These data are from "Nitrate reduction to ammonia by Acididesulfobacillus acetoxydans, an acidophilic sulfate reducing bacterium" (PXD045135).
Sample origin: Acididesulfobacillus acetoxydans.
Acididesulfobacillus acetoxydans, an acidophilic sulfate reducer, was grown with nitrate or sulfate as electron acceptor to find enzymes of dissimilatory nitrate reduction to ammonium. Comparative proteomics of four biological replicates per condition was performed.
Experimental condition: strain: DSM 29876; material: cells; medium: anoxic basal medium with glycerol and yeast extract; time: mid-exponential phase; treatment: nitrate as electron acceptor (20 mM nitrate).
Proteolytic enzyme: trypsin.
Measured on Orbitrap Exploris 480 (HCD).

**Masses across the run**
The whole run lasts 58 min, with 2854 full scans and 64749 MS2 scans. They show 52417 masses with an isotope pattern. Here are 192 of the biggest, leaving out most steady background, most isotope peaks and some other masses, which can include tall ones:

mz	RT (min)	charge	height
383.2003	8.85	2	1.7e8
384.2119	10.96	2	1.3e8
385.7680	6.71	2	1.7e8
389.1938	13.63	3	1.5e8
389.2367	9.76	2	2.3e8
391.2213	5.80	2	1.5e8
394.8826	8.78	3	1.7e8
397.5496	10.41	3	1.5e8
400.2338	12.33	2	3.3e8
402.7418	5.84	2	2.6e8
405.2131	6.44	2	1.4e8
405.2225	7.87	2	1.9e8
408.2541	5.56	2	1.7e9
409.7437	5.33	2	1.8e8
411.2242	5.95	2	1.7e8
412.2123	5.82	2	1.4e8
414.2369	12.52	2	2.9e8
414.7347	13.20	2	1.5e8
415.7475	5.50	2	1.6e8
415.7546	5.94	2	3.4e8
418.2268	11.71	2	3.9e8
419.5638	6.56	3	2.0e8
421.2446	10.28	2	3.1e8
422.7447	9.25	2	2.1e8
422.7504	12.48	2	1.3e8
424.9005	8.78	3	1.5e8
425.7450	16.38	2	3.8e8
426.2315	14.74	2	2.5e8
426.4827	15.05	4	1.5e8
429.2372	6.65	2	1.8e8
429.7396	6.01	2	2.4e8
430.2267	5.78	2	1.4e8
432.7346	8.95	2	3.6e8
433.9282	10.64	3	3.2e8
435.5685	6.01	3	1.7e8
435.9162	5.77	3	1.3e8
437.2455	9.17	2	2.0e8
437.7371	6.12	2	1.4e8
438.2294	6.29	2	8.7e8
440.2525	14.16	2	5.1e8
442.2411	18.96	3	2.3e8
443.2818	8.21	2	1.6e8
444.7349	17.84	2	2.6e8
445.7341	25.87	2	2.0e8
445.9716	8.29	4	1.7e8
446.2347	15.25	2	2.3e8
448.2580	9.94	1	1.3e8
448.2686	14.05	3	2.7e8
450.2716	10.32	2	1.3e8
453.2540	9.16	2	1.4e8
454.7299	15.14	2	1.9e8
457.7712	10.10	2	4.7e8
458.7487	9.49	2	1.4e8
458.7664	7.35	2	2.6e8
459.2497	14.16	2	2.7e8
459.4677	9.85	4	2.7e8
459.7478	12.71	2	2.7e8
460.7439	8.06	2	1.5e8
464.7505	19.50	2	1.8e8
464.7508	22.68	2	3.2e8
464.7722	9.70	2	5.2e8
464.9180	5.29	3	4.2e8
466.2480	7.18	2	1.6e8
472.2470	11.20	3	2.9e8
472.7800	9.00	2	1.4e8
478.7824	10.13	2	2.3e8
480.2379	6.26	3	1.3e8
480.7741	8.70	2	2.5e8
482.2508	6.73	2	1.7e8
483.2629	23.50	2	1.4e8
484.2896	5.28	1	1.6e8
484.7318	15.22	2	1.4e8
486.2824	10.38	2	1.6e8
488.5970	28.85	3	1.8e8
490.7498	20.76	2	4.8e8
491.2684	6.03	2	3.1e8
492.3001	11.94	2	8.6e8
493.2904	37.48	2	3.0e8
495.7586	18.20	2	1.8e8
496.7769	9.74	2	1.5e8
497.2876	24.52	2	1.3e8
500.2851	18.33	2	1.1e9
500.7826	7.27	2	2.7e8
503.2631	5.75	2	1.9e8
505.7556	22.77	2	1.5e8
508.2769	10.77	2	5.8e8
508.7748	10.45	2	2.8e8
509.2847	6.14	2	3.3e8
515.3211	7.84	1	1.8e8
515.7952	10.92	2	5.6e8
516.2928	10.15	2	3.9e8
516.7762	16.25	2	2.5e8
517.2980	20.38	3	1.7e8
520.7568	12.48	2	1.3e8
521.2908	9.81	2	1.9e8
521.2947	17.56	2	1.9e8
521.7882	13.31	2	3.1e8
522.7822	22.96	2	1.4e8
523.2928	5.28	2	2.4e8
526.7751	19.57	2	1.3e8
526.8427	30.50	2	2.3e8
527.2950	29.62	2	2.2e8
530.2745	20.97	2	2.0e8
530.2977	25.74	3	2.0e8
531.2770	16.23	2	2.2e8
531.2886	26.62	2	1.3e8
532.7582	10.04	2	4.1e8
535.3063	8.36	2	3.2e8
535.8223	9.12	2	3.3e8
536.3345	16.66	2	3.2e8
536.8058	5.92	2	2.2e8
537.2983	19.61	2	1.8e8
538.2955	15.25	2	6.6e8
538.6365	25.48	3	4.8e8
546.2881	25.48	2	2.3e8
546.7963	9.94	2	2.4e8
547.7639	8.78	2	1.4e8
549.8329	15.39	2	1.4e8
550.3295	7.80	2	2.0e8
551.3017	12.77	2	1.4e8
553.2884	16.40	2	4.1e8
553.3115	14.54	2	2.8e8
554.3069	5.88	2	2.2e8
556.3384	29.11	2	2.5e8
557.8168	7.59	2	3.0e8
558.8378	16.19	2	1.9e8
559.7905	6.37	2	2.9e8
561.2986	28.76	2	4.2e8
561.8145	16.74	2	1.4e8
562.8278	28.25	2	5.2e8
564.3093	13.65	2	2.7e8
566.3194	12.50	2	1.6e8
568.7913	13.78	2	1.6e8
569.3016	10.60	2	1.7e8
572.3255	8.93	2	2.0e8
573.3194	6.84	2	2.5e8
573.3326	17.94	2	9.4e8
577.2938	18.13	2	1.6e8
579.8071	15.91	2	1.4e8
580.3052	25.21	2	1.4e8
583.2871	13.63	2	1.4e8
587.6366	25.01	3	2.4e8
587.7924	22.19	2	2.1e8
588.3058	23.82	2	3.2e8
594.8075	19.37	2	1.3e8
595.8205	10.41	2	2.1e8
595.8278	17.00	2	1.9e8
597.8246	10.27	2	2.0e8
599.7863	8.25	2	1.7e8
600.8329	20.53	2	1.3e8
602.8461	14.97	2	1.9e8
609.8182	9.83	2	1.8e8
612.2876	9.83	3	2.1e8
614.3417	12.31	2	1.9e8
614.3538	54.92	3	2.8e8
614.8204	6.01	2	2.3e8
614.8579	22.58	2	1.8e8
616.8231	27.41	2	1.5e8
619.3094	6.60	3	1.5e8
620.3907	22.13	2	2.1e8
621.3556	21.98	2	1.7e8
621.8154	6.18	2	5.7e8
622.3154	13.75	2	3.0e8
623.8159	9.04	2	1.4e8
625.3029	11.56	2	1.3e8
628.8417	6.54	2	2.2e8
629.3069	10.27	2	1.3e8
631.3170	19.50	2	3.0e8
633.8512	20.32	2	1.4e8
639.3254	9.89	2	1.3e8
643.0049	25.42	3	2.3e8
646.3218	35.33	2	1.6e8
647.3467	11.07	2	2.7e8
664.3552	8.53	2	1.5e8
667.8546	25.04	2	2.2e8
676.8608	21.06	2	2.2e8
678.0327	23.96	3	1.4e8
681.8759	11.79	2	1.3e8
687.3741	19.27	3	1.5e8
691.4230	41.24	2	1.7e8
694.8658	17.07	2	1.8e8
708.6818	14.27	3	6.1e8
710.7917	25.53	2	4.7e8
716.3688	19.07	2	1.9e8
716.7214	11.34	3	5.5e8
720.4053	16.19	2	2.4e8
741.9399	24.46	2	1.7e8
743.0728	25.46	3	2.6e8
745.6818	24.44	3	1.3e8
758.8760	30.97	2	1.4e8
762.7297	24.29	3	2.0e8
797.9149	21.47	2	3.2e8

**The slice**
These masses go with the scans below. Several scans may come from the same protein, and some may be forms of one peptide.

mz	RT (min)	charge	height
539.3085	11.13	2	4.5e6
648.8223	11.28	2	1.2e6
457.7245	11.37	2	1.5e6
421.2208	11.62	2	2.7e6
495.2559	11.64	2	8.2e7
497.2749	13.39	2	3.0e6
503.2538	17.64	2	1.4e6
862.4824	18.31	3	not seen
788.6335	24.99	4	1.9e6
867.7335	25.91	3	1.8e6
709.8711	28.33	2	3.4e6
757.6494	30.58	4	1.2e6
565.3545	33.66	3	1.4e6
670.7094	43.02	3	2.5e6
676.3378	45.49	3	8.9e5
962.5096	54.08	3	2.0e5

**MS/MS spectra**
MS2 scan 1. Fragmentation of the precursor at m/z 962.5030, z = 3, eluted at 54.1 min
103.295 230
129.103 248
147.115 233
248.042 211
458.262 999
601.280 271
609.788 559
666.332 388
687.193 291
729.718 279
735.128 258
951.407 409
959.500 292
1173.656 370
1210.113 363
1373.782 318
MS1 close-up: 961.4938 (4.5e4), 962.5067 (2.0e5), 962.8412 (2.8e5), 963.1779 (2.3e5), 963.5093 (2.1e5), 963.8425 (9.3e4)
Ions assigned:
147.115: y1 +K
458.262: y4 +PDV
1173.656: y11
951.407: b10
129.103: y1-H2O
609.788: b13-H2O++
666.332: b14-H2O++
Candidates:
1. SNFKGGSSGELATIYSIVDSLTSLPDVK, 60%
Protein: Sporulation and spore germination (DEACI_1291, A0A8S0Y0U3), if the peptide is right

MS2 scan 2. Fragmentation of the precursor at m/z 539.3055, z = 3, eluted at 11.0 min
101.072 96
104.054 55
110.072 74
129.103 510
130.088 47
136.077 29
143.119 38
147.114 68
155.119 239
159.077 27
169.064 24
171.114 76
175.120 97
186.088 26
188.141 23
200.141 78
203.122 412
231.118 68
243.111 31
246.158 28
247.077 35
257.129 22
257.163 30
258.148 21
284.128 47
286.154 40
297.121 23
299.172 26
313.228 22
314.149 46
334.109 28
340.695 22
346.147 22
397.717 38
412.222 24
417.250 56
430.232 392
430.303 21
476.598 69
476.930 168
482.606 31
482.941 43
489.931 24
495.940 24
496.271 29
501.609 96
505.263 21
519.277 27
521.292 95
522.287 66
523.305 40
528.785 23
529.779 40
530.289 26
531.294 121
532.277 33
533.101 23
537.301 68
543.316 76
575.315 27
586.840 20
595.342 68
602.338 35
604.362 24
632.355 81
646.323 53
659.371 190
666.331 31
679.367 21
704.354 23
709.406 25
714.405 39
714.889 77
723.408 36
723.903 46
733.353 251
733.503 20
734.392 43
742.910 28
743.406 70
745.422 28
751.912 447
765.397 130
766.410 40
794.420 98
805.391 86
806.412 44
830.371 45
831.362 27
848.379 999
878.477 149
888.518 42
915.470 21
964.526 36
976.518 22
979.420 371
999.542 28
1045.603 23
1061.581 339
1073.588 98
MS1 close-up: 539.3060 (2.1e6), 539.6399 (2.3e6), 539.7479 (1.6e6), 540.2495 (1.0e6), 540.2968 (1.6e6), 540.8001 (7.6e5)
Ions assigned:
147.114: y1 +K
430.232: y4 +PGE
543.316: y5 +L
340.695: y6++ +H
794.420: y8 +GG
397.717: y8++
964.526: y10 +GI
1061.581: y11 +P
531.294: y11++
595.342: y12++ +K
659.371: y14++ +GA
723.408: y15++ +Q
482.606: y15+++
751.912: y16++ +G
501.609: y16+++
171.114: b2 +IG
299.172: b3 +Q
709.406: b8
1073.588: b12
537.301: b12++
129.103: y1-H2O
130.088: y1-NH3
258.148: y2-H2O
412.222: y4-H2O
522.287: y11-H2O++
714.889: y15-NH3++
742.910: y16-H2O++
528.785: b12-NH3++
143.119: a2
1045.603: a12
243.111: internal GQG
257.163: internal GAK
284.128: internal PGE
314.149: internal GQGA
101.072: Q immonium
110.072: H immonium
482.941: y15+++ isotope
Candidates:
1. IGQGAKPGIGGHLPGEK, 99%
Protein: glutamate synthase (NADPH) (DEACI_1341, A0A8S0W2H4)
Probably co-isolated: VMDSNDLER/2 at m/z 539.75, with y1 175.120, b2 231.118, b3 346.147, y3 417.250, y4 532.277, y5 646.323, y6 733.353, y7 848.379, y8 979.420

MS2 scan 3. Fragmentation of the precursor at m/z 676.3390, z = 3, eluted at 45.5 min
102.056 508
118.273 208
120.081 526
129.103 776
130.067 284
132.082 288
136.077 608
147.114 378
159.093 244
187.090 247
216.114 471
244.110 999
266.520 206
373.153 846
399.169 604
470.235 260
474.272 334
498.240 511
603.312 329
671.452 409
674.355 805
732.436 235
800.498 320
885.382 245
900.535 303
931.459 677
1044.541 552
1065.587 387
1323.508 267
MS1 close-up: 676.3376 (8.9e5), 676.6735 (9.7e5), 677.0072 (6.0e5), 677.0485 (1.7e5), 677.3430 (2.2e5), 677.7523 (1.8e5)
Ions assigned:
147.114: y1 +K
474.272: y5
603.312: y6 +E
674.355: y7 +A
931.459: y9 +EQ
1044.541: y10 +I
244.110: b2 +GW
373.153: b3 +E
129.103: y1-H2O
216.114: a2
399.169: internal PDW
498.240: internal PDWV
102.056: E immonium
159.093: W immonium
Candidates:
1. GWELPDWVIEQAEANAAK, 90%
Protein: Aspartate carbamoyltransferase (DEACI_0289, A0A8S0Y0B3)

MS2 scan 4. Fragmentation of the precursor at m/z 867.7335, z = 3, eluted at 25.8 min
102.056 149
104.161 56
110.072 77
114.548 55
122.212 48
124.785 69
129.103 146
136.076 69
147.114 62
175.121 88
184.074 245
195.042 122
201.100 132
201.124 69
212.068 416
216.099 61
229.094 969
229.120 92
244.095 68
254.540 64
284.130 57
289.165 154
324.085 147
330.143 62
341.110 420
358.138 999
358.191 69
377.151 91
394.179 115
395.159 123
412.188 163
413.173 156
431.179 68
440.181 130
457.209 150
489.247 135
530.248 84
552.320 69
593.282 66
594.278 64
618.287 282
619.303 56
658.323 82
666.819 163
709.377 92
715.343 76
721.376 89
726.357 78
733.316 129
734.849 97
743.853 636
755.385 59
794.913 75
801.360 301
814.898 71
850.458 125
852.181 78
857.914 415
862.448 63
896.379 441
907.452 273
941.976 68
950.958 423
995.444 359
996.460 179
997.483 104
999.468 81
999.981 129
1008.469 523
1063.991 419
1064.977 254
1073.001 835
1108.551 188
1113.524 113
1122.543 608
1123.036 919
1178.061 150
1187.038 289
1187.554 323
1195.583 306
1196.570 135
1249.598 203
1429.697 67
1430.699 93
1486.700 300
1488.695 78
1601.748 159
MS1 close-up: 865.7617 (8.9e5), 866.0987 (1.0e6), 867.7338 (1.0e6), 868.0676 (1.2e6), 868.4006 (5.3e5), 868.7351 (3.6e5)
Ions assigned:
175.121: y1 +R
289.165: y2 +N
489.247: y4 +AE
618.287: y5 +E
733.316: y6 +D
896.379: y7 +Y
995.444: y8 +V
1108.551: y9 +I
1195.583: y10 +S
666.819: y11++ +H
1429.697: y12 +P
715.343: y12++
1486.700: y13 +G
743.853: y13++
1601.748: y14 +D
801.360: y14++
857.914: y15++ +I
907.452: y16++ +V
950.958: y17++ +S
1008.469: y18++ +D
1073.001: y19++ +E
1122.543: y20++ +V
1187.038: y21++ +E
229.094: b2 +NN
358.138: b3 +E
457.209: b4 +V
734.849: y13-H2O++
999.468: y18-H2O++
999.981: y18-NH3++
1063.991: y19-H2O++
1113.524: y20-H2O++
1178.061: y21-H2O++
212.068: b2-NH3
341.110: b3-NH3
440.181: b4-NH3
201.100: a2
330.143: a3
201.124: internal SI
216.099: internal NE-CO
229.120: internal EV
244.095: internal NE
431.179: internal VEDS
102.056: E immonium
110.072: H immonium
136.076: Y immonium
1123.036: y20++ isotope
1430.699: y12 isotope
Candidates:
1. NNEVEDSVIDGPHSIVYDEAENR, 99%
Protein: Aspartate carbamoyltransferase (DEACI_0289, A0A8S0Y0B3)

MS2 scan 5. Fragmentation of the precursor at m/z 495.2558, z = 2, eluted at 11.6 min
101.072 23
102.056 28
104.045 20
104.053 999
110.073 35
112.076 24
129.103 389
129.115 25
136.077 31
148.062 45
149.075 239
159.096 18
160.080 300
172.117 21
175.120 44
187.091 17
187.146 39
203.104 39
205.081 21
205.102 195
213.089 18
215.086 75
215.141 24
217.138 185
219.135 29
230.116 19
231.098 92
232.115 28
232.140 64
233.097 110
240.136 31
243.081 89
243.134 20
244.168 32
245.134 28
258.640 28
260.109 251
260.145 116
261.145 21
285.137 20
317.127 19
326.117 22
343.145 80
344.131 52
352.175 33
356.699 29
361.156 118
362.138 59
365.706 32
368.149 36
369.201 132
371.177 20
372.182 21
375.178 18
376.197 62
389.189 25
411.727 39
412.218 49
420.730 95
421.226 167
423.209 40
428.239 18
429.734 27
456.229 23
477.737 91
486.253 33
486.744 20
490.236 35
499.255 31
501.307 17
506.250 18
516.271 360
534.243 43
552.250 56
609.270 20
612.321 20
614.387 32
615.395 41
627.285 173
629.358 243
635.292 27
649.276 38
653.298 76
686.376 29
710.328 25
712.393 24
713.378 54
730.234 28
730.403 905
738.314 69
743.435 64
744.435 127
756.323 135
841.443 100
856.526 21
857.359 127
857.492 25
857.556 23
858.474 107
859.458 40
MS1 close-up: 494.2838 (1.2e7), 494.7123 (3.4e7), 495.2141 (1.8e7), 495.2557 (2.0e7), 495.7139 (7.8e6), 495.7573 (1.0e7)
Ions assigned:
175.120: y1 +R
232.140: y2 +G
369.201: y3 +H
516.271: y4 +F
258.640: y4++
629.358: y5 +I
730.403: y6 +T
365.706: y6++
858.474: y7 +Q
429.734: y7++
260.109: b2 +MQ
361.156: b3 +T
352.175: y3-NH3
612.321: y5-NH3
712.393: y6-H2O
713.378: y6-NH3
356.699: y6-H2O++
841.443: y7-NH3
420.730: y7-H2O++
421.226: y7-NH3++
243.081: b2-NH3
343.145: b3-H2O
344.131: b3-NH3
456.229: b4-H2O
371.177: b6-NH3++
232.115: a2
486.253: parent-H2O++
486.744: parent-NH3++
187.146: internal TI-CO
215.141: internal TI
230.116: internal QT
285.137: internal FH
101.072: Q immonium
104.053: M immonium
110.073: H immonium
129.115: R immonium
Candidates:
1. MQTIFHGR, 99%
Protein: Aspartate carbamoyltransferase (DEACI_0289, A0A8S0Y0B3)
Probably co-isolated: MTEMKYGE/2 at m/z 494.71, with y1 148.062, y2 205.081, b2 233.097, b3 362.138, y3 368.149, y5 627.285, y6 756.323

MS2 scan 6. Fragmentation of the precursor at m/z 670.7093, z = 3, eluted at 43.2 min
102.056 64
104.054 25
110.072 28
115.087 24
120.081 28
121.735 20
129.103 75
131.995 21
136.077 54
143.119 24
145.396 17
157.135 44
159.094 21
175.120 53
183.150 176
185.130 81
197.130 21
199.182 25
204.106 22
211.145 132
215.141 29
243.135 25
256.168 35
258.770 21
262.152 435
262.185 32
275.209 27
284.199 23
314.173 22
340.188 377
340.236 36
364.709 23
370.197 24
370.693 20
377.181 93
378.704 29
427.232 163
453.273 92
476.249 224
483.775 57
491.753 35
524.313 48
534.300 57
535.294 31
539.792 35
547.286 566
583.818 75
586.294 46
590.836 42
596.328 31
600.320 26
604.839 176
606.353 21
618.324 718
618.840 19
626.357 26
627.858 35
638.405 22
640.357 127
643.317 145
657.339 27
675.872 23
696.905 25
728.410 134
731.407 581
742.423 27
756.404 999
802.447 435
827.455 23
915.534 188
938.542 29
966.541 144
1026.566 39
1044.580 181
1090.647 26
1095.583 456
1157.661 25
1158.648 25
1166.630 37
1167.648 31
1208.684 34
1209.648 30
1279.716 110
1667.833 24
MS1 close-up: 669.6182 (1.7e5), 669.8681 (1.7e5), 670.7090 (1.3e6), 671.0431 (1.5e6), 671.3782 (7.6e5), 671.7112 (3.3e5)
Ions assigned:
175.120: y1 +R
262.152: y2 +S
377.181: y3 +D
476.249: y4 +V
547.286: y5 +A
618.324: y6 +A
731.407: y7 +L
802.447: y8 +A
915.534: y9 +L
1044.580: y10 +E
1157.661: y11 +I
627.858: y12++ +P
586.294: b5
643.317: b6 +G
756.404: b7 +L
378.704: b7++
427.232: b8++ +P
966.541: b9 +I
483.775: b9++
1095.583: b10 +E
604.839: b11++ +L
1279.716: b12 +A
640.357: b12++
696.905: b13++ +L
600.320: y6-H2O
1026.566: y10-H2O
370.197: b7-NH3++
596.328: b11-NH3++
728.410: a7
938.542: a9
157.135: internal LA-CO
183.150: internal LP-CO
185.130: internal LA
211.145: internal LP
215.141: internal IE-CO
243.135: internal IE
256.168: internal ALA
314.173: internal ELA
340.188: internal PIE
453.273: internal LPIE
524.313: internal PIELA
102.056: E immonium
Candidates:
1. TRDNVGLPIELALAAVDSR, 99%
Protein: glutamate synthase (NADPH) (DEACI_1341, A0A8S0W2H4)

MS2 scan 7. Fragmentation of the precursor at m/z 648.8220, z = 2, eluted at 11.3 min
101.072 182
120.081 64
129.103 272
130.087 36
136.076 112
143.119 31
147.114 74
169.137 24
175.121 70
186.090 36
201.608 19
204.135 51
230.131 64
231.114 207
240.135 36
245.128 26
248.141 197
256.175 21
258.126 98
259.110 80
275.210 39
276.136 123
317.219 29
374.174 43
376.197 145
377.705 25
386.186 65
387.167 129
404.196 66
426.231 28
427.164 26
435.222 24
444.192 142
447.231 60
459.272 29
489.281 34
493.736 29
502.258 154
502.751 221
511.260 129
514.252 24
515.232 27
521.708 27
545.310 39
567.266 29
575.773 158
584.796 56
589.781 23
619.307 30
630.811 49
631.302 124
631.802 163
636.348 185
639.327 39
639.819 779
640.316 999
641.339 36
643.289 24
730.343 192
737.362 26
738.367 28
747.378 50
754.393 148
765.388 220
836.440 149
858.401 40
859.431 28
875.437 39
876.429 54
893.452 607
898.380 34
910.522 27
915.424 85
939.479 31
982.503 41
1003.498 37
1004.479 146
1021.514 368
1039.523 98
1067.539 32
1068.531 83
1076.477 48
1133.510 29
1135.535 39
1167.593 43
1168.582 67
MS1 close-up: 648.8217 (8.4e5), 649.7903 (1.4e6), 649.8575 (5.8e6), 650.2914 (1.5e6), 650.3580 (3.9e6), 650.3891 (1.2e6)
Ions assigned:
147.114: y1 +K
204.135: y2 +G
489.281: y4 +RE
636.348: y5 +F
765.388: y6 +E
836.440: y7 +A
893.452: y8 +G
447.231: y8++
1021.514: y9 +Q
511.260: y9++
1168.582: y10 +F
584.796: y10++
276.136: b2 +QF
404.196: b3 +Q
575.773: b10++
129.103: y1-H2O
130.087: y1-NH3
747.378: y6-H2O
875.437: y8-H2O
876.429: y8-NH3
1003.498: y9-H2O
1004.479: y9-NH3
502.258: y9-H2O++
502.751: y9-NH3++
258.126: b2-H2O
259.110: b2-NH3
386.186: b3-H2O
387.167: b3-NH3
444.192: b4-NH3
515.232: b5-NH3
643.289: b6-H2O
1076.477: b9-NH3
1133.510: b10-NH3
101.072: a1
248.141: a2
376.197: a3
639.819: parent-H2O++
640.316: parent-NH3++
186.090: internal QG
120.081: F immonium
Candidates:
1. QFQGAEFREGK, 99%
Protein: 2-amino-4-ketopentanoate thiolase (DEACI_0847, A0A8S0Y212)

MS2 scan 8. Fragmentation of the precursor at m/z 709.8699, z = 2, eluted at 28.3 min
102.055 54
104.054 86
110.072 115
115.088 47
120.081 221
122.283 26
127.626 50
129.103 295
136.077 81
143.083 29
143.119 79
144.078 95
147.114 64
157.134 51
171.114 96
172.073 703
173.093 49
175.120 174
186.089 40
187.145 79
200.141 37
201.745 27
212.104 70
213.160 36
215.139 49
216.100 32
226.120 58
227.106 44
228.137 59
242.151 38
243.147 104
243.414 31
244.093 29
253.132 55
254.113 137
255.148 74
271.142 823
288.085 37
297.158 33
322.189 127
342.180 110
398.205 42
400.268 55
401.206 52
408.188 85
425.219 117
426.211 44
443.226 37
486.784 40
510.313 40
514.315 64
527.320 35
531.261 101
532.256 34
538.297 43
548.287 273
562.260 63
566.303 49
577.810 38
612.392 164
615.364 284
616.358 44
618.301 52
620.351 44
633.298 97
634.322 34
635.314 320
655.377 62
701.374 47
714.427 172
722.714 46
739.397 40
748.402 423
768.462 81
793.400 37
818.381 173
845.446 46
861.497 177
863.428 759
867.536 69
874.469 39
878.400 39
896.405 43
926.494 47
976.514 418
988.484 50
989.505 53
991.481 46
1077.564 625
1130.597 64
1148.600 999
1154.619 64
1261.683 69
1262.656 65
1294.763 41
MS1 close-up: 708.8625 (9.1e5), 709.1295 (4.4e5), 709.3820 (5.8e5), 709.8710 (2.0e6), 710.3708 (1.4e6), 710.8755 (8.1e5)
Ions assigned:
175.120: y1 +R
322.189: y2 +F
548.287: y4 +PE
635.314: y5 +S
748.402: y6 +L
863.428: y7 +D
976.514: y8 +I
1077.564: y9 +T
1148.600: y10 +A
172.073: b2 +NG
271.142: b3 +V
342.180: b4 +A
443.226: b5 +T
531.261: y4-NH3
1130.597: y10-H2O
253.132: b3-H2O
254.113: b3-NH3
425.219: b5-H2O
538.297: b6-H2O
144.078: a2
243.147: a3
173.093: internal AT
187.145: internal TI-CO
215.139: internal TI
227.106: internal PE
228.137: internal GVA
401.206: internal ATID
102.055: E immonium
120.081: F immonium
Candidates:
1. NGVATIDLSPEFR, 99%
Protein: Sporulation and spore germination (DEACI_1291, A0A8S0Y0U3)
Probably co-isolated: LGDKIQLVGDDLFVTNPKR/3 at m/z 710.07, with b2 171.114, y3 400.268, y4 514.315, b5 527.320, y5 615.364, b6 655.377, y6 714.427, b7 768.462, y7 861.497, b8 867.536, b11 1154.619

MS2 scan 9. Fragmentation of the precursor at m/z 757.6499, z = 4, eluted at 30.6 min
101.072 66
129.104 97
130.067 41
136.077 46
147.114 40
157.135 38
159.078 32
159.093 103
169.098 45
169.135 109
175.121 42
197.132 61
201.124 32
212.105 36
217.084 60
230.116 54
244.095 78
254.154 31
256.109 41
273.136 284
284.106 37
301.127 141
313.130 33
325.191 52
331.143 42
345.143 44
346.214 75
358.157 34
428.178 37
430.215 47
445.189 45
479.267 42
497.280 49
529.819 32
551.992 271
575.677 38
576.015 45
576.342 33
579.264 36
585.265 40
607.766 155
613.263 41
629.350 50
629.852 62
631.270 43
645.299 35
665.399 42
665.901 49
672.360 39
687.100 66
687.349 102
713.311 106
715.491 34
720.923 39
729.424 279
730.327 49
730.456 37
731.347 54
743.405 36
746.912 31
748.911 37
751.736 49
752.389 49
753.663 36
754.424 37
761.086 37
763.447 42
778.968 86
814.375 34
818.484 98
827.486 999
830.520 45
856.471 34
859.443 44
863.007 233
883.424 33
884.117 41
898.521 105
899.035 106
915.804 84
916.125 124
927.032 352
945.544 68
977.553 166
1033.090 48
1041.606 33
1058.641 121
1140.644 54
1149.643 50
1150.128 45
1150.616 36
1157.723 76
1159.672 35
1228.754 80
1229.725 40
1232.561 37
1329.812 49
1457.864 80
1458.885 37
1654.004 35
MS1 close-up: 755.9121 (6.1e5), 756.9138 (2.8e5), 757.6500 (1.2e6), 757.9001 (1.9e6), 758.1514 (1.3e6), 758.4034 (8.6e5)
Ions assigned:
147.114: y1 +K
346.214: y3 +AQ
715.491: y6 +KLK
830.520: y7 +D
945.544: y8 +D
1058.641: y9 +I
529.819: y9++
1157.723: y10 +V
1228.754: y11 +A
1329.812: y12 +T
665.399: y12++
1457.864: y14 +GA
729.424: y14++
778.968: y15++ +V
827.486: y16++ +P
551.992: y16+++
863.007: y17++ +A
575.677: y17+++
898.521: y18++ +A
927.032: y19++ +G
977.553: y20++ +T
1149.643: y23++ +TDQ
301.127: b2 +NW
358.157: b3 +G
445.189: b4 +S
631.270: b5 +W
730.327: b6 +V
1232.561: b11
129.104: y1-H2O
1041.606: y9-NH3
1140.644: y10-NH3
720.923: y14-NH3++
818.484: y16-H2O++
1033.090: y21-NH3++
284.106: b2-NH3
613.263: b5-H2O
713.311: b6-NH3
814.375: b7-NH3
273.136: a2
159.078: internal TG
169.098: internal AP
169.135: internal PV-CO
197.132: internal PV
201.124: internal VT
212.105: internal QT-H2O
217.084: internal TD
230.116: internal QT
244.095: internal DQ
254.154: internal PVG
313.130: internal WGS-H2O
325.191: internal APVG
331.143: internal WGS
345.143: internal TDQ
430.215: internal GSWV
497.280: internal PVGATA
101.072: Q immonium
159.093: W immonium
576.015: y17+++ isotope
665.901: y12++ isotope
Candidates:
1. NWGSWVTDQTGAAPVGATAVIDDKLKAQK, 99%
Protein: Aspartate carbamoyltransferase (DEACI_0289, A0A8S0Y0B3)

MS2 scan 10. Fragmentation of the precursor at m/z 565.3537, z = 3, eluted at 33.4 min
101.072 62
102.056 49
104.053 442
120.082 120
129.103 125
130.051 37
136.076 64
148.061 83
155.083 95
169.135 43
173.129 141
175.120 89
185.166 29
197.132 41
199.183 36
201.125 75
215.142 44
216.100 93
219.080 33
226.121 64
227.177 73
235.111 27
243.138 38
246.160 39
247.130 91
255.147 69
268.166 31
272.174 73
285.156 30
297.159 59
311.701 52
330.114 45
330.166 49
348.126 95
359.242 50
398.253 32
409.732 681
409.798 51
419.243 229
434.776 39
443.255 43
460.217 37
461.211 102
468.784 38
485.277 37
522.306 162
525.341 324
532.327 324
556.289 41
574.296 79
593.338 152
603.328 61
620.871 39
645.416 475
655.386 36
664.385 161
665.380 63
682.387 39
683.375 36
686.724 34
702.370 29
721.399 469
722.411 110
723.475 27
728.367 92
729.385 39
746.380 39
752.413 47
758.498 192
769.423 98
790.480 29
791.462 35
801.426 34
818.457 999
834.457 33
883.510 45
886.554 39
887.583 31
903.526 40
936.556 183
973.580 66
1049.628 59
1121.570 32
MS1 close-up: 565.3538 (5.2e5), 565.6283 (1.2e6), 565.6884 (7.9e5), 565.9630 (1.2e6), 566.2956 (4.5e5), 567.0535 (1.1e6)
Ions assigned:
175.120: y1 +R
272.174: y2 +P
419.243: y3 +F
532.327: y4 +L
645.416: y5 +L
758.498: y6 +I
886.554: y7 +Q
973.580: y8 +S
525.341: b5
311.701: b6++ +P
936.556: b9 +VSQ
468.784: b9++
1049.628: b10 +I
255.147: y2-NH3
790.480: b8-H2O
791.462: b8-NH3
101.072: Q immonium
120.082: F immonium
Candidates:
1. KPISVPVSQILLFPR, 99%
Protein: Aspartate carbamoyltransferase (DEACI_0289, A0A8S0Y0B3)
Probably co-isolated: MSEILATMPGAAYIAR/3 at m/z 565.63, with b2 219.080, y2 246.160, b3 348.126, y3 359.242, b4 461.211, y4 522.306, b5 574.296, y6 664.385, y7 721.399, b7 746.380, y8 818.457

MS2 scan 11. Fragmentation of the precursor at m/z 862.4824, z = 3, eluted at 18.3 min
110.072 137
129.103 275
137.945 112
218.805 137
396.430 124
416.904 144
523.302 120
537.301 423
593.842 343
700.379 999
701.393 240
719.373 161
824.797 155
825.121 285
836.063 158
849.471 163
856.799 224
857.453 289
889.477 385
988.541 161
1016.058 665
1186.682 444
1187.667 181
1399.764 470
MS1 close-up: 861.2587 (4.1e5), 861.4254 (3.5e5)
Relative to scan 2, this peptide measures about 969.53 Da heavier. Recurring here: scan 2's b12++. Moved by the same mass, divided by the ion's charge: scan 2's y4 to 1399.764 (y13 here), y11++ to 1016.058 (y20++ here).
Ions assigned:
719.373: y6
889.477: y8 +GL
988.541: y9 +V
1399.764: y13
700.379: y13++
1016.058: y20++
537.301: b12++
1186.682: b13 +L
593.842: b13++
856.799: parent-NH3+++
110.072: H immonium
Candidates:
1. IGQGAKPGIGGHLPGEKVGLEVSQTR, 60%
Protein: glutamate synthase (NADPH) (DEACI_1341, A0A8S0W2H4), if the peptide is right

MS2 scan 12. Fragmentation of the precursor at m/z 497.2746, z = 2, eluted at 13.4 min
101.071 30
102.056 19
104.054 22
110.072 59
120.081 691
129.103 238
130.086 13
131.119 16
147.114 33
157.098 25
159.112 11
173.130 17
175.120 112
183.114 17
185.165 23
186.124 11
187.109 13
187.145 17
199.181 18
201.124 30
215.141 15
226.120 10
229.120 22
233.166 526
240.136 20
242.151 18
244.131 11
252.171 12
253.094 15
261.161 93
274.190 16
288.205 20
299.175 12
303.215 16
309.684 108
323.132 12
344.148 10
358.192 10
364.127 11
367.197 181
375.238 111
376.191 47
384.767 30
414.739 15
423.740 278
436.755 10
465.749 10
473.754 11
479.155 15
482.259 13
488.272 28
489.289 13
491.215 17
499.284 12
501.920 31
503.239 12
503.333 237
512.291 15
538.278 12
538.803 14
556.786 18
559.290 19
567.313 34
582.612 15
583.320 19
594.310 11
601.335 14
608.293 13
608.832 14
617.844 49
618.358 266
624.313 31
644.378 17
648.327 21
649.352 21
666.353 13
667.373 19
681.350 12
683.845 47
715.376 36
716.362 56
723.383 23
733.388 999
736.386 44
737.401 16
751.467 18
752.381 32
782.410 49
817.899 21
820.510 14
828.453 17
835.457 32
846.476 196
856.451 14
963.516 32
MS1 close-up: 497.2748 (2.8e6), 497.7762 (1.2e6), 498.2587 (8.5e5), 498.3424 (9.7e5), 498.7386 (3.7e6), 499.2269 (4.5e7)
Ions assigned:
175.120: y1 +R
288.205: y2 +L
375.238: y3 +S
503.333: y4 +K
252.171: y4++
618.358: y5 +D
309.684: y5++
733.388: y6 +D
367.197: y6++
846.476: y7 +L
423.740: y7++
261.161: b2 +FL
376.191: b3 +D
491.215: b4 +D
601.335: y5-NH3
715.376: y6-H2O
716.362: y6-NH3
358.192: y6-H2O++
828.453: y7-H2O
414.739: y7-H2O++
233.166: a2
488.272: parent-H2O++
173.130: internal SL-CO
183.114: internal SL-H2O
201.124: internal SL
229.120: internal LD
244.131: internal DK
344.148: internal LDD
120.081: F immonium
Candidates:
1. FLDDKSLR, 99%
Protein: Diadenylate cyclase (dacA, A0A8S0W742)
Probably co-isolated: GVVTGIQVSHSHIR/3 at m/z 497.28, with b2 157.098, y5 649.352, y6 736.386, y7 835.457, y8 963.516

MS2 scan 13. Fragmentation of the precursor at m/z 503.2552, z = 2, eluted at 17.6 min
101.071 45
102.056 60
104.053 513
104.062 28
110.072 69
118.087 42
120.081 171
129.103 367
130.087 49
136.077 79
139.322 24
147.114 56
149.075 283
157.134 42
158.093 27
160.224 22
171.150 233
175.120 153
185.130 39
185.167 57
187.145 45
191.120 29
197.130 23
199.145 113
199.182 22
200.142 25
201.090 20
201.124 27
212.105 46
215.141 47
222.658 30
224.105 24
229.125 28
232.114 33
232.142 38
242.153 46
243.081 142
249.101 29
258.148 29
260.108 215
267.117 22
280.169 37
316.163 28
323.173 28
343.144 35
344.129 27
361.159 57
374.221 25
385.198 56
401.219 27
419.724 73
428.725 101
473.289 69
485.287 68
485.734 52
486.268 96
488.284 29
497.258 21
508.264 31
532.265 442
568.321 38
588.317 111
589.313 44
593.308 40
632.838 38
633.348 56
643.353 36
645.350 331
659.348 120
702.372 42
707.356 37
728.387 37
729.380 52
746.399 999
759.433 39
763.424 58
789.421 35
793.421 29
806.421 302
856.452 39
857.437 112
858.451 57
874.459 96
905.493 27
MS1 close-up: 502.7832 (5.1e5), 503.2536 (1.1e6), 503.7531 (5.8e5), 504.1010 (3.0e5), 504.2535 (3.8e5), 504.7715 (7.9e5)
Against scan 5, the neutral mass is about 16.00 Da heavier. Shared peaks include that scan's b2, b3, y1 and y2. Shifted by that mass: that scan's y3 to 385.198, y4 to 532.265, y5 to 645.350, y6 to 746.399, y7 to 874.459.
Ions assigned:
175.120: y1 +R
232.142: y2 +G
385.198: y3 +H[Oxidation]
532.265: y4 +F
645.350: y5 +I
746.399: y6 +T
874.459: y7 +Q
260.108: b2 +MQ
361.159: b3 +T
158.093: y1-NH3
728.387: y6-H2O
729.380: y6-NH3
856.452: y7-H2O
857.437: y7-NH3
428.725: y7-H2O++
243.081: b2-NH3
343.144: b3-H2O
344.129: b3-NH3
232.114: a2
187.145: internal TI-CO
197.130: internal TI-H2O
215.141: internal TI
101.071: Q immonium
104.053: M immonium
110.072: H immonium
120.081: F immonium
Candidates:
1. MQTIFH[Oxidation]GR, 90%
Protein: Aspartate carbamoyltransferase (DEACI_0289, A0A8S0Y0B3)

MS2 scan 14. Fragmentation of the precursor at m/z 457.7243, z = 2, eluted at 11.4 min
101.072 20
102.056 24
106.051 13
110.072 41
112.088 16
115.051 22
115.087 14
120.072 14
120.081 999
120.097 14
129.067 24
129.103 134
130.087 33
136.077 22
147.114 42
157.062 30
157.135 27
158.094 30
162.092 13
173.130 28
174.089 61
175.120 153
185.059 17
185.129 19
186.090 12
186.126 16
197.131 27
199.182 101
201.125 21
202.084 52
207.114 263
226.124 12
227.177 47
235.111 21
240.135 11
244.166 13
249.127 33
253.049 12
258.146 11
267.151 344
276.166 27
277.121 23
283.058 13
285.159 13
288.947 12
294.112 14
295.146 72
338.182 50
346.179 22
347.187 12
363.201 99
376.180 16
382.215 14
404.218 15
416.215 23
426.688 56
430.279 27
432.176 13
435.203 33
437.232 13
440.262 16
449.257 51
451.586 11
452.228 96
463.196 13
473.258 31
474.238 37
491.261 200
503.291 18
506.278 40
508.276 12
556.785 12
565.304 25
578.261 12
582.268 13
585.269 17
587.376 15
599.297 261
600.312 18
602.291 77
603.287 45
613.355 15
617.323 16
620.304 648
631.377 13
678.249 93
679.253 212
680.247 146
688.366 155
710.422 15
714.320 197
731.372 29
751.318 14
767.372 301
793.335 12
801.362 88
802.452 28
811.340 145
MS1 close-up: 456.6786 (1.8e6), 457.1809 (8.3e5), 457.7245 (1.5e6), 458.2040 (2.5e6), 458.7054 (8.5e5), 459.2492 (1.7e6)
Ions assigned:
175.120: y1 +R
276.166: y2 +T
363.201: y3 +S
491.261: y4 +Q
620.304: y5 +E
767.372: y6 +F
295.146: b2 +FF
158.094: y1-NH3
474.238: y4-NH3
602.291: y5-H2O
267.151: a2
249.127: internal FE-CO
277.121: internal FE
101.072: Q immonium
102.056: E immonium
112.088: R-NH3 immonium
120.081: F immonium
Candidates:
1. FFEQSTR, 99%
Protein: Aspartate carbamoyltransferase (DEACI_0289, A0A8S0Y0B3)

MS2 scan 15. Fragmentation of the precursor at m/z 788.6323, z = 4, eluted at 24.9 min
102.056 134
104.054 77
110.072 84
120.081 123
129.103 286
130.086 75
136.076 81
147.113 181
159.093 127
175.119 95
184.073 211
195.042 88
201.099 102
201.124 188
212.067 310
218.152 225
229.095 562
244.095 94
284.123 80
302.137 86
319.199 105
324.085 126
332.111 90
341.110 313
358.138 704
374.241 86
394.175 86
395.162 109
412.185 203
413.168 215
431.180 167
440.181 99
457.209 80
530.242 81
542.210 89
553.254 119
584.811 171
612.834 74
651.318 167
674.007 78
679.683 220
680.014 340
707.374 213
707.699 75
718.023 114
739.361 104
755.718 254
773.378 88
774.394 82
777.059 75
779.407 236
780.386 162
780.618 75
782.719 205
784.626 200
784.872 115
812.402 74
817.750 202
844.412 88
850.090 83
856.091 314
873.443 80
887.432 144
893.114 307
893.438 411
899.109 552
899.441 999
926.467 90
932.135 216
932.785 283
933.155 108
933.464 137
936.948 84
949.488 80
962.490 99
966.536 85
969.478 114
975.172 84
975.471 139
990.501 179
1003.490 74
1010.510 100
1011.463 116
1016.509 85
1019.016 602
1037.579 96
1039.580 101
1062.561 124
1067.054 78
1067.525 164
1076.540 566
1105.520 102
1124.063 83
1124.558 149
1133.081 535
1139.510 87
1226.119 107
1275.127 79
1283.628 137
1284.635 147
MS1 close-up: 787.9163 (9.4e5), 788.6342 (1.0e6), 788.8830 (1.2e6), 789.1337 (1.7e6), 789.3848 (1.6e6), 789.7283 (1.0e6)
Compared with scan 4, the neutral mass is about 550.32 Da heavier. The peaks in common include that scan's b2, b3 and b4. Moved by the same mass, divided by the ion's charge: that scan's y4 to 1039.580 (y9 here), y6 to 1283.628 (y11 here), y12++ to 990.501 (y17++ here), y13++ to 1019.016 (y18++ here), y14++ to 1076.540 (y19++ here).
Ions assigned:
147.113: y1 +K
218.152: y2 +A
319.199: y3 +T
1039.580: y9
584.811: y10++ +E
1283.628: y11 +D
773.378: y13++ +VY
873.443: y15++ +SI
990.501: y17++ +PH
1019.016: y18++ +G
679.683: y18+++
1076.540: y19++ +D
718.023: y19+++
1133.081: y20++ +I
755.718: y20+++
1226.119: y22++ +SV
817.750: y22+++
856.091: y23+++ +D
899.109: y24+++ +E
932.135: y25+++ +V
229.095: b2 +NN
358.138: b3 +E
457.209: b4 +V
899.441: b24+++
129.103: y1-H2O
130.086: y1-NH3
201.124: y2-NH3
933.464: y16-NH3++
1010.510: y18-NH3++
1067.525: y19-H2O++
1124.063: y20-H2O++
1124.558: y20-NH3++
1275.127: y23-NH3++
212.067: b2-NH3
341.110: b3-NH3
440.181: b4-NH3
844.412: b16-H2O++
201.099: a2
244.095: internal NE
284.123: internal DSV-H2O
302.137: internal DSV
332.111: internal EDS
431.180: internal VEDS
102.056: E immonium
110.072: H immonium
136.076: Y immonium
680.014: y18+++ isotope
1284.635: y11 isotope
Candidates:
1. NNEVEDSVIDGPHSIVYDEAENRIHTAK, 99%
Protein: Aspartate carbamoyltransferase (DEACI_0289, A0A8S0Y0B3)

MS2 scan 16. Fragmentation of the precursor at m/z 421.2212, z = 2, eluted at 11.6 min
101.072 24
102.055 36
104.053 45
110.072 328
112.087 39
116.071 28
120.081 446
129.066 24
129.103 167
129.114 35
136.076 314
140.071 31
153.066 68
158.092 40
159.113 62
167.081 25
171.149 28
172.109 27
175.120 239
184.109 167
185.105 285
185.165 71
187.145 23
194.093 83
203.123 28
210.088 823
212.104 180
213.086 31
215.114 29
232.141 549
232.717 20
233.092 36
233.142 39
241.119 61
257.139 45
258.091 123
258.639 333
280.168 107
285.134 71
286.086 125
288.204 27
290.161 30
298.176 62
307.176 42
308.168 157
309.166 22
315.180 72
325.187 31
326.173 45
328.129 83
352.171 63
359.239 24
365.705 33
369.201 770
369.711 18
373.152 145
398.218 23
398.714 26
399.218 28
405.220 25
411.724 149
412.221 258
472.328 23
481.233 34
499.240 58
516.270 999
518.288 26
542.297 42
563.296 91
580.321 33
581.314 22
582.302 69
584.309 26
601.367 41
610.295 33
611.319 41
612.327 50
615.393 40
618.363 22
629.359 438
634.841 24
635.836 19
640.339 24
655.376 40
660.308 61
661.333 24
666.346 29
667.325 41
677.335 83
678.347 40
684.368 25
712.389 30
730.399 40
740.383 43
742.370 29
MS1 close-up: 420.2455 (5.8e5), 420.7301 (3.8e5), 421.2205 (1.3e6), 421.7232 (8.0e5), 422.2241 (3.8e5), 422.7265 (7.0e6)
Against scan 5, the neutral mass is about 148.07 Da lighter. Shared peaks include scan 5's y1, y2, y3, y4, y4++, y5, y6 and y6++. Moved by the same mass: scan 5's b3 to 213.086 (b2 here).
Ions assigned:
175.120: y1 +R
232.141: y2 +G
369.201: y3 +H
516.270: y4 +F
258.639: y4++
629.359: y5 +I
315.180: y5++
730.399: y6 +T
365.705: y6++
213.086: b2 +[Gln->pyro-Glu]-QT
326.173: b3 +I
610.295: b5 +FH
667.325: b6 +G
158.092: y1-NH3
215.114: y2-NH3
352.171: y3-NH3
499.240: y4-NH3
612.327: y5-NH3
712.389: y6-H2O
298.176: a3
582.302: a5
257.139: internal FH-CO
285.134: internal FH
398.218: internal IFH
101.072: Q immonium
110.072: H immonium
112.087: R-NH3 immonium
120.081: F immonium
129.114: R immonium
Candidates:
1. [Gln->pyro-Glu]-QTIFHGR, 99%
Protein: Aspartate carbamoyltransferase (DEACI_0289, A0A8S0Y0B3)

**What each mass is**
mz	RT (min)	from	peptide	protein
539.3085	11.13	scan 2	IGQGAKPGIGGHLPGEK	glutamate synthase (NADPH) (A0A8S0W2H4)
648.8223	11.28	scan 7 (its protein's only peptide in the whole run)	QFQGAEFREGK	2-amino-4-ketopentanoate thiolase (A0A8S0Y212) (rests on one peptide)
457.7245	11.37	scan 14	FFEQSTR	Aspartate carbamoyltransferase (A0A8S0Y0B3)
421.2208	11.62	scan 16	[Gln->pyro-Glu]-QTIFHGR	Aspartate carbamoyltransferase (A0A8S0Y0B3)
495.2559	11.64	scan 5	MQTIFHGR	Aspartate carbamoyltransferase (A0A8S0Y0B3)
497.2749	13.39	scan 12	FLDDKSLR	dacA
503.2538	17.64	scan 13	MQTIFH[Oxidation]GR	Aspartate carbamoyltransferase (A0A8S0Y0B3)
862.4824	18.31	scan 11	IGQGAKPGIGGHLPGEKVGLEVSQTR (uncertain)	glutamate synthase (NADPH) (A0A8S0W2H4), if the peptide is right
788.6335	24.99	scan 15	NNEVEDSVIDGPHSIVYDEAENRIHTAK	Aspartate carbamoyltransferase (A0A8S0Y0B3)
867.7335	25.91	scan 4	NNEVEDSVIDGPHSIVYDEAENR	Aspartate carbamoyltransferase (A0A8S0Y0B3)
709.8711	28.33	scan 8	NGVATIDLSPEFR	Sporulation and spore germination (A0A8S0Y0U3)
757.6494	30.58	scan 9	NWGSWVTDQTGAAPVGATAVIDDKLKAQK	Aspartate carbamoyltransferase (A0A8S0Y0B3)
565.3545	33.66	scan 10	KPISVPVSQILLFPR	Aspartate carbamoyltransferase (A0A8S0Y0B3)
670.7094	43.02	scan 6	TRDNVGLPIELALAAVDSR	glutamate synthase (NADPH) (A0A8S0W2H4)
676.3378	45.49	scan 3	GWELPDWVIEQAEANAAK	Aspartate carbamoyltransferase (A0A8S0Y0B3)
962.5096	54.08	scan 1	SNFKGGSSGELATIYSIVDSLTSLPDVK (uncertain)	Sporulation and spore germination (A0A8S0Y0U3), if the peptide is right

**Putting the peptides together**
- Scans 2 and 6: 2 peptides of glutamate synthase (NADPH) (DEACI_1341, A0A8S0W2H4). These scans cover residues 241-257 and 347-365 of its 500 residues. Scan 11 may belong here too.
- Scans 3, 4, 5, 9, 10, 13, 14, 15 and 16: 8 peptides of Aspartate carbamoyltransferase (DEACI_0289, A0A8S0Y0B3). These scans cover residues 1-8, 53-59, 175-189, 201-218, 243-271 and 298-325 of its 335 residues.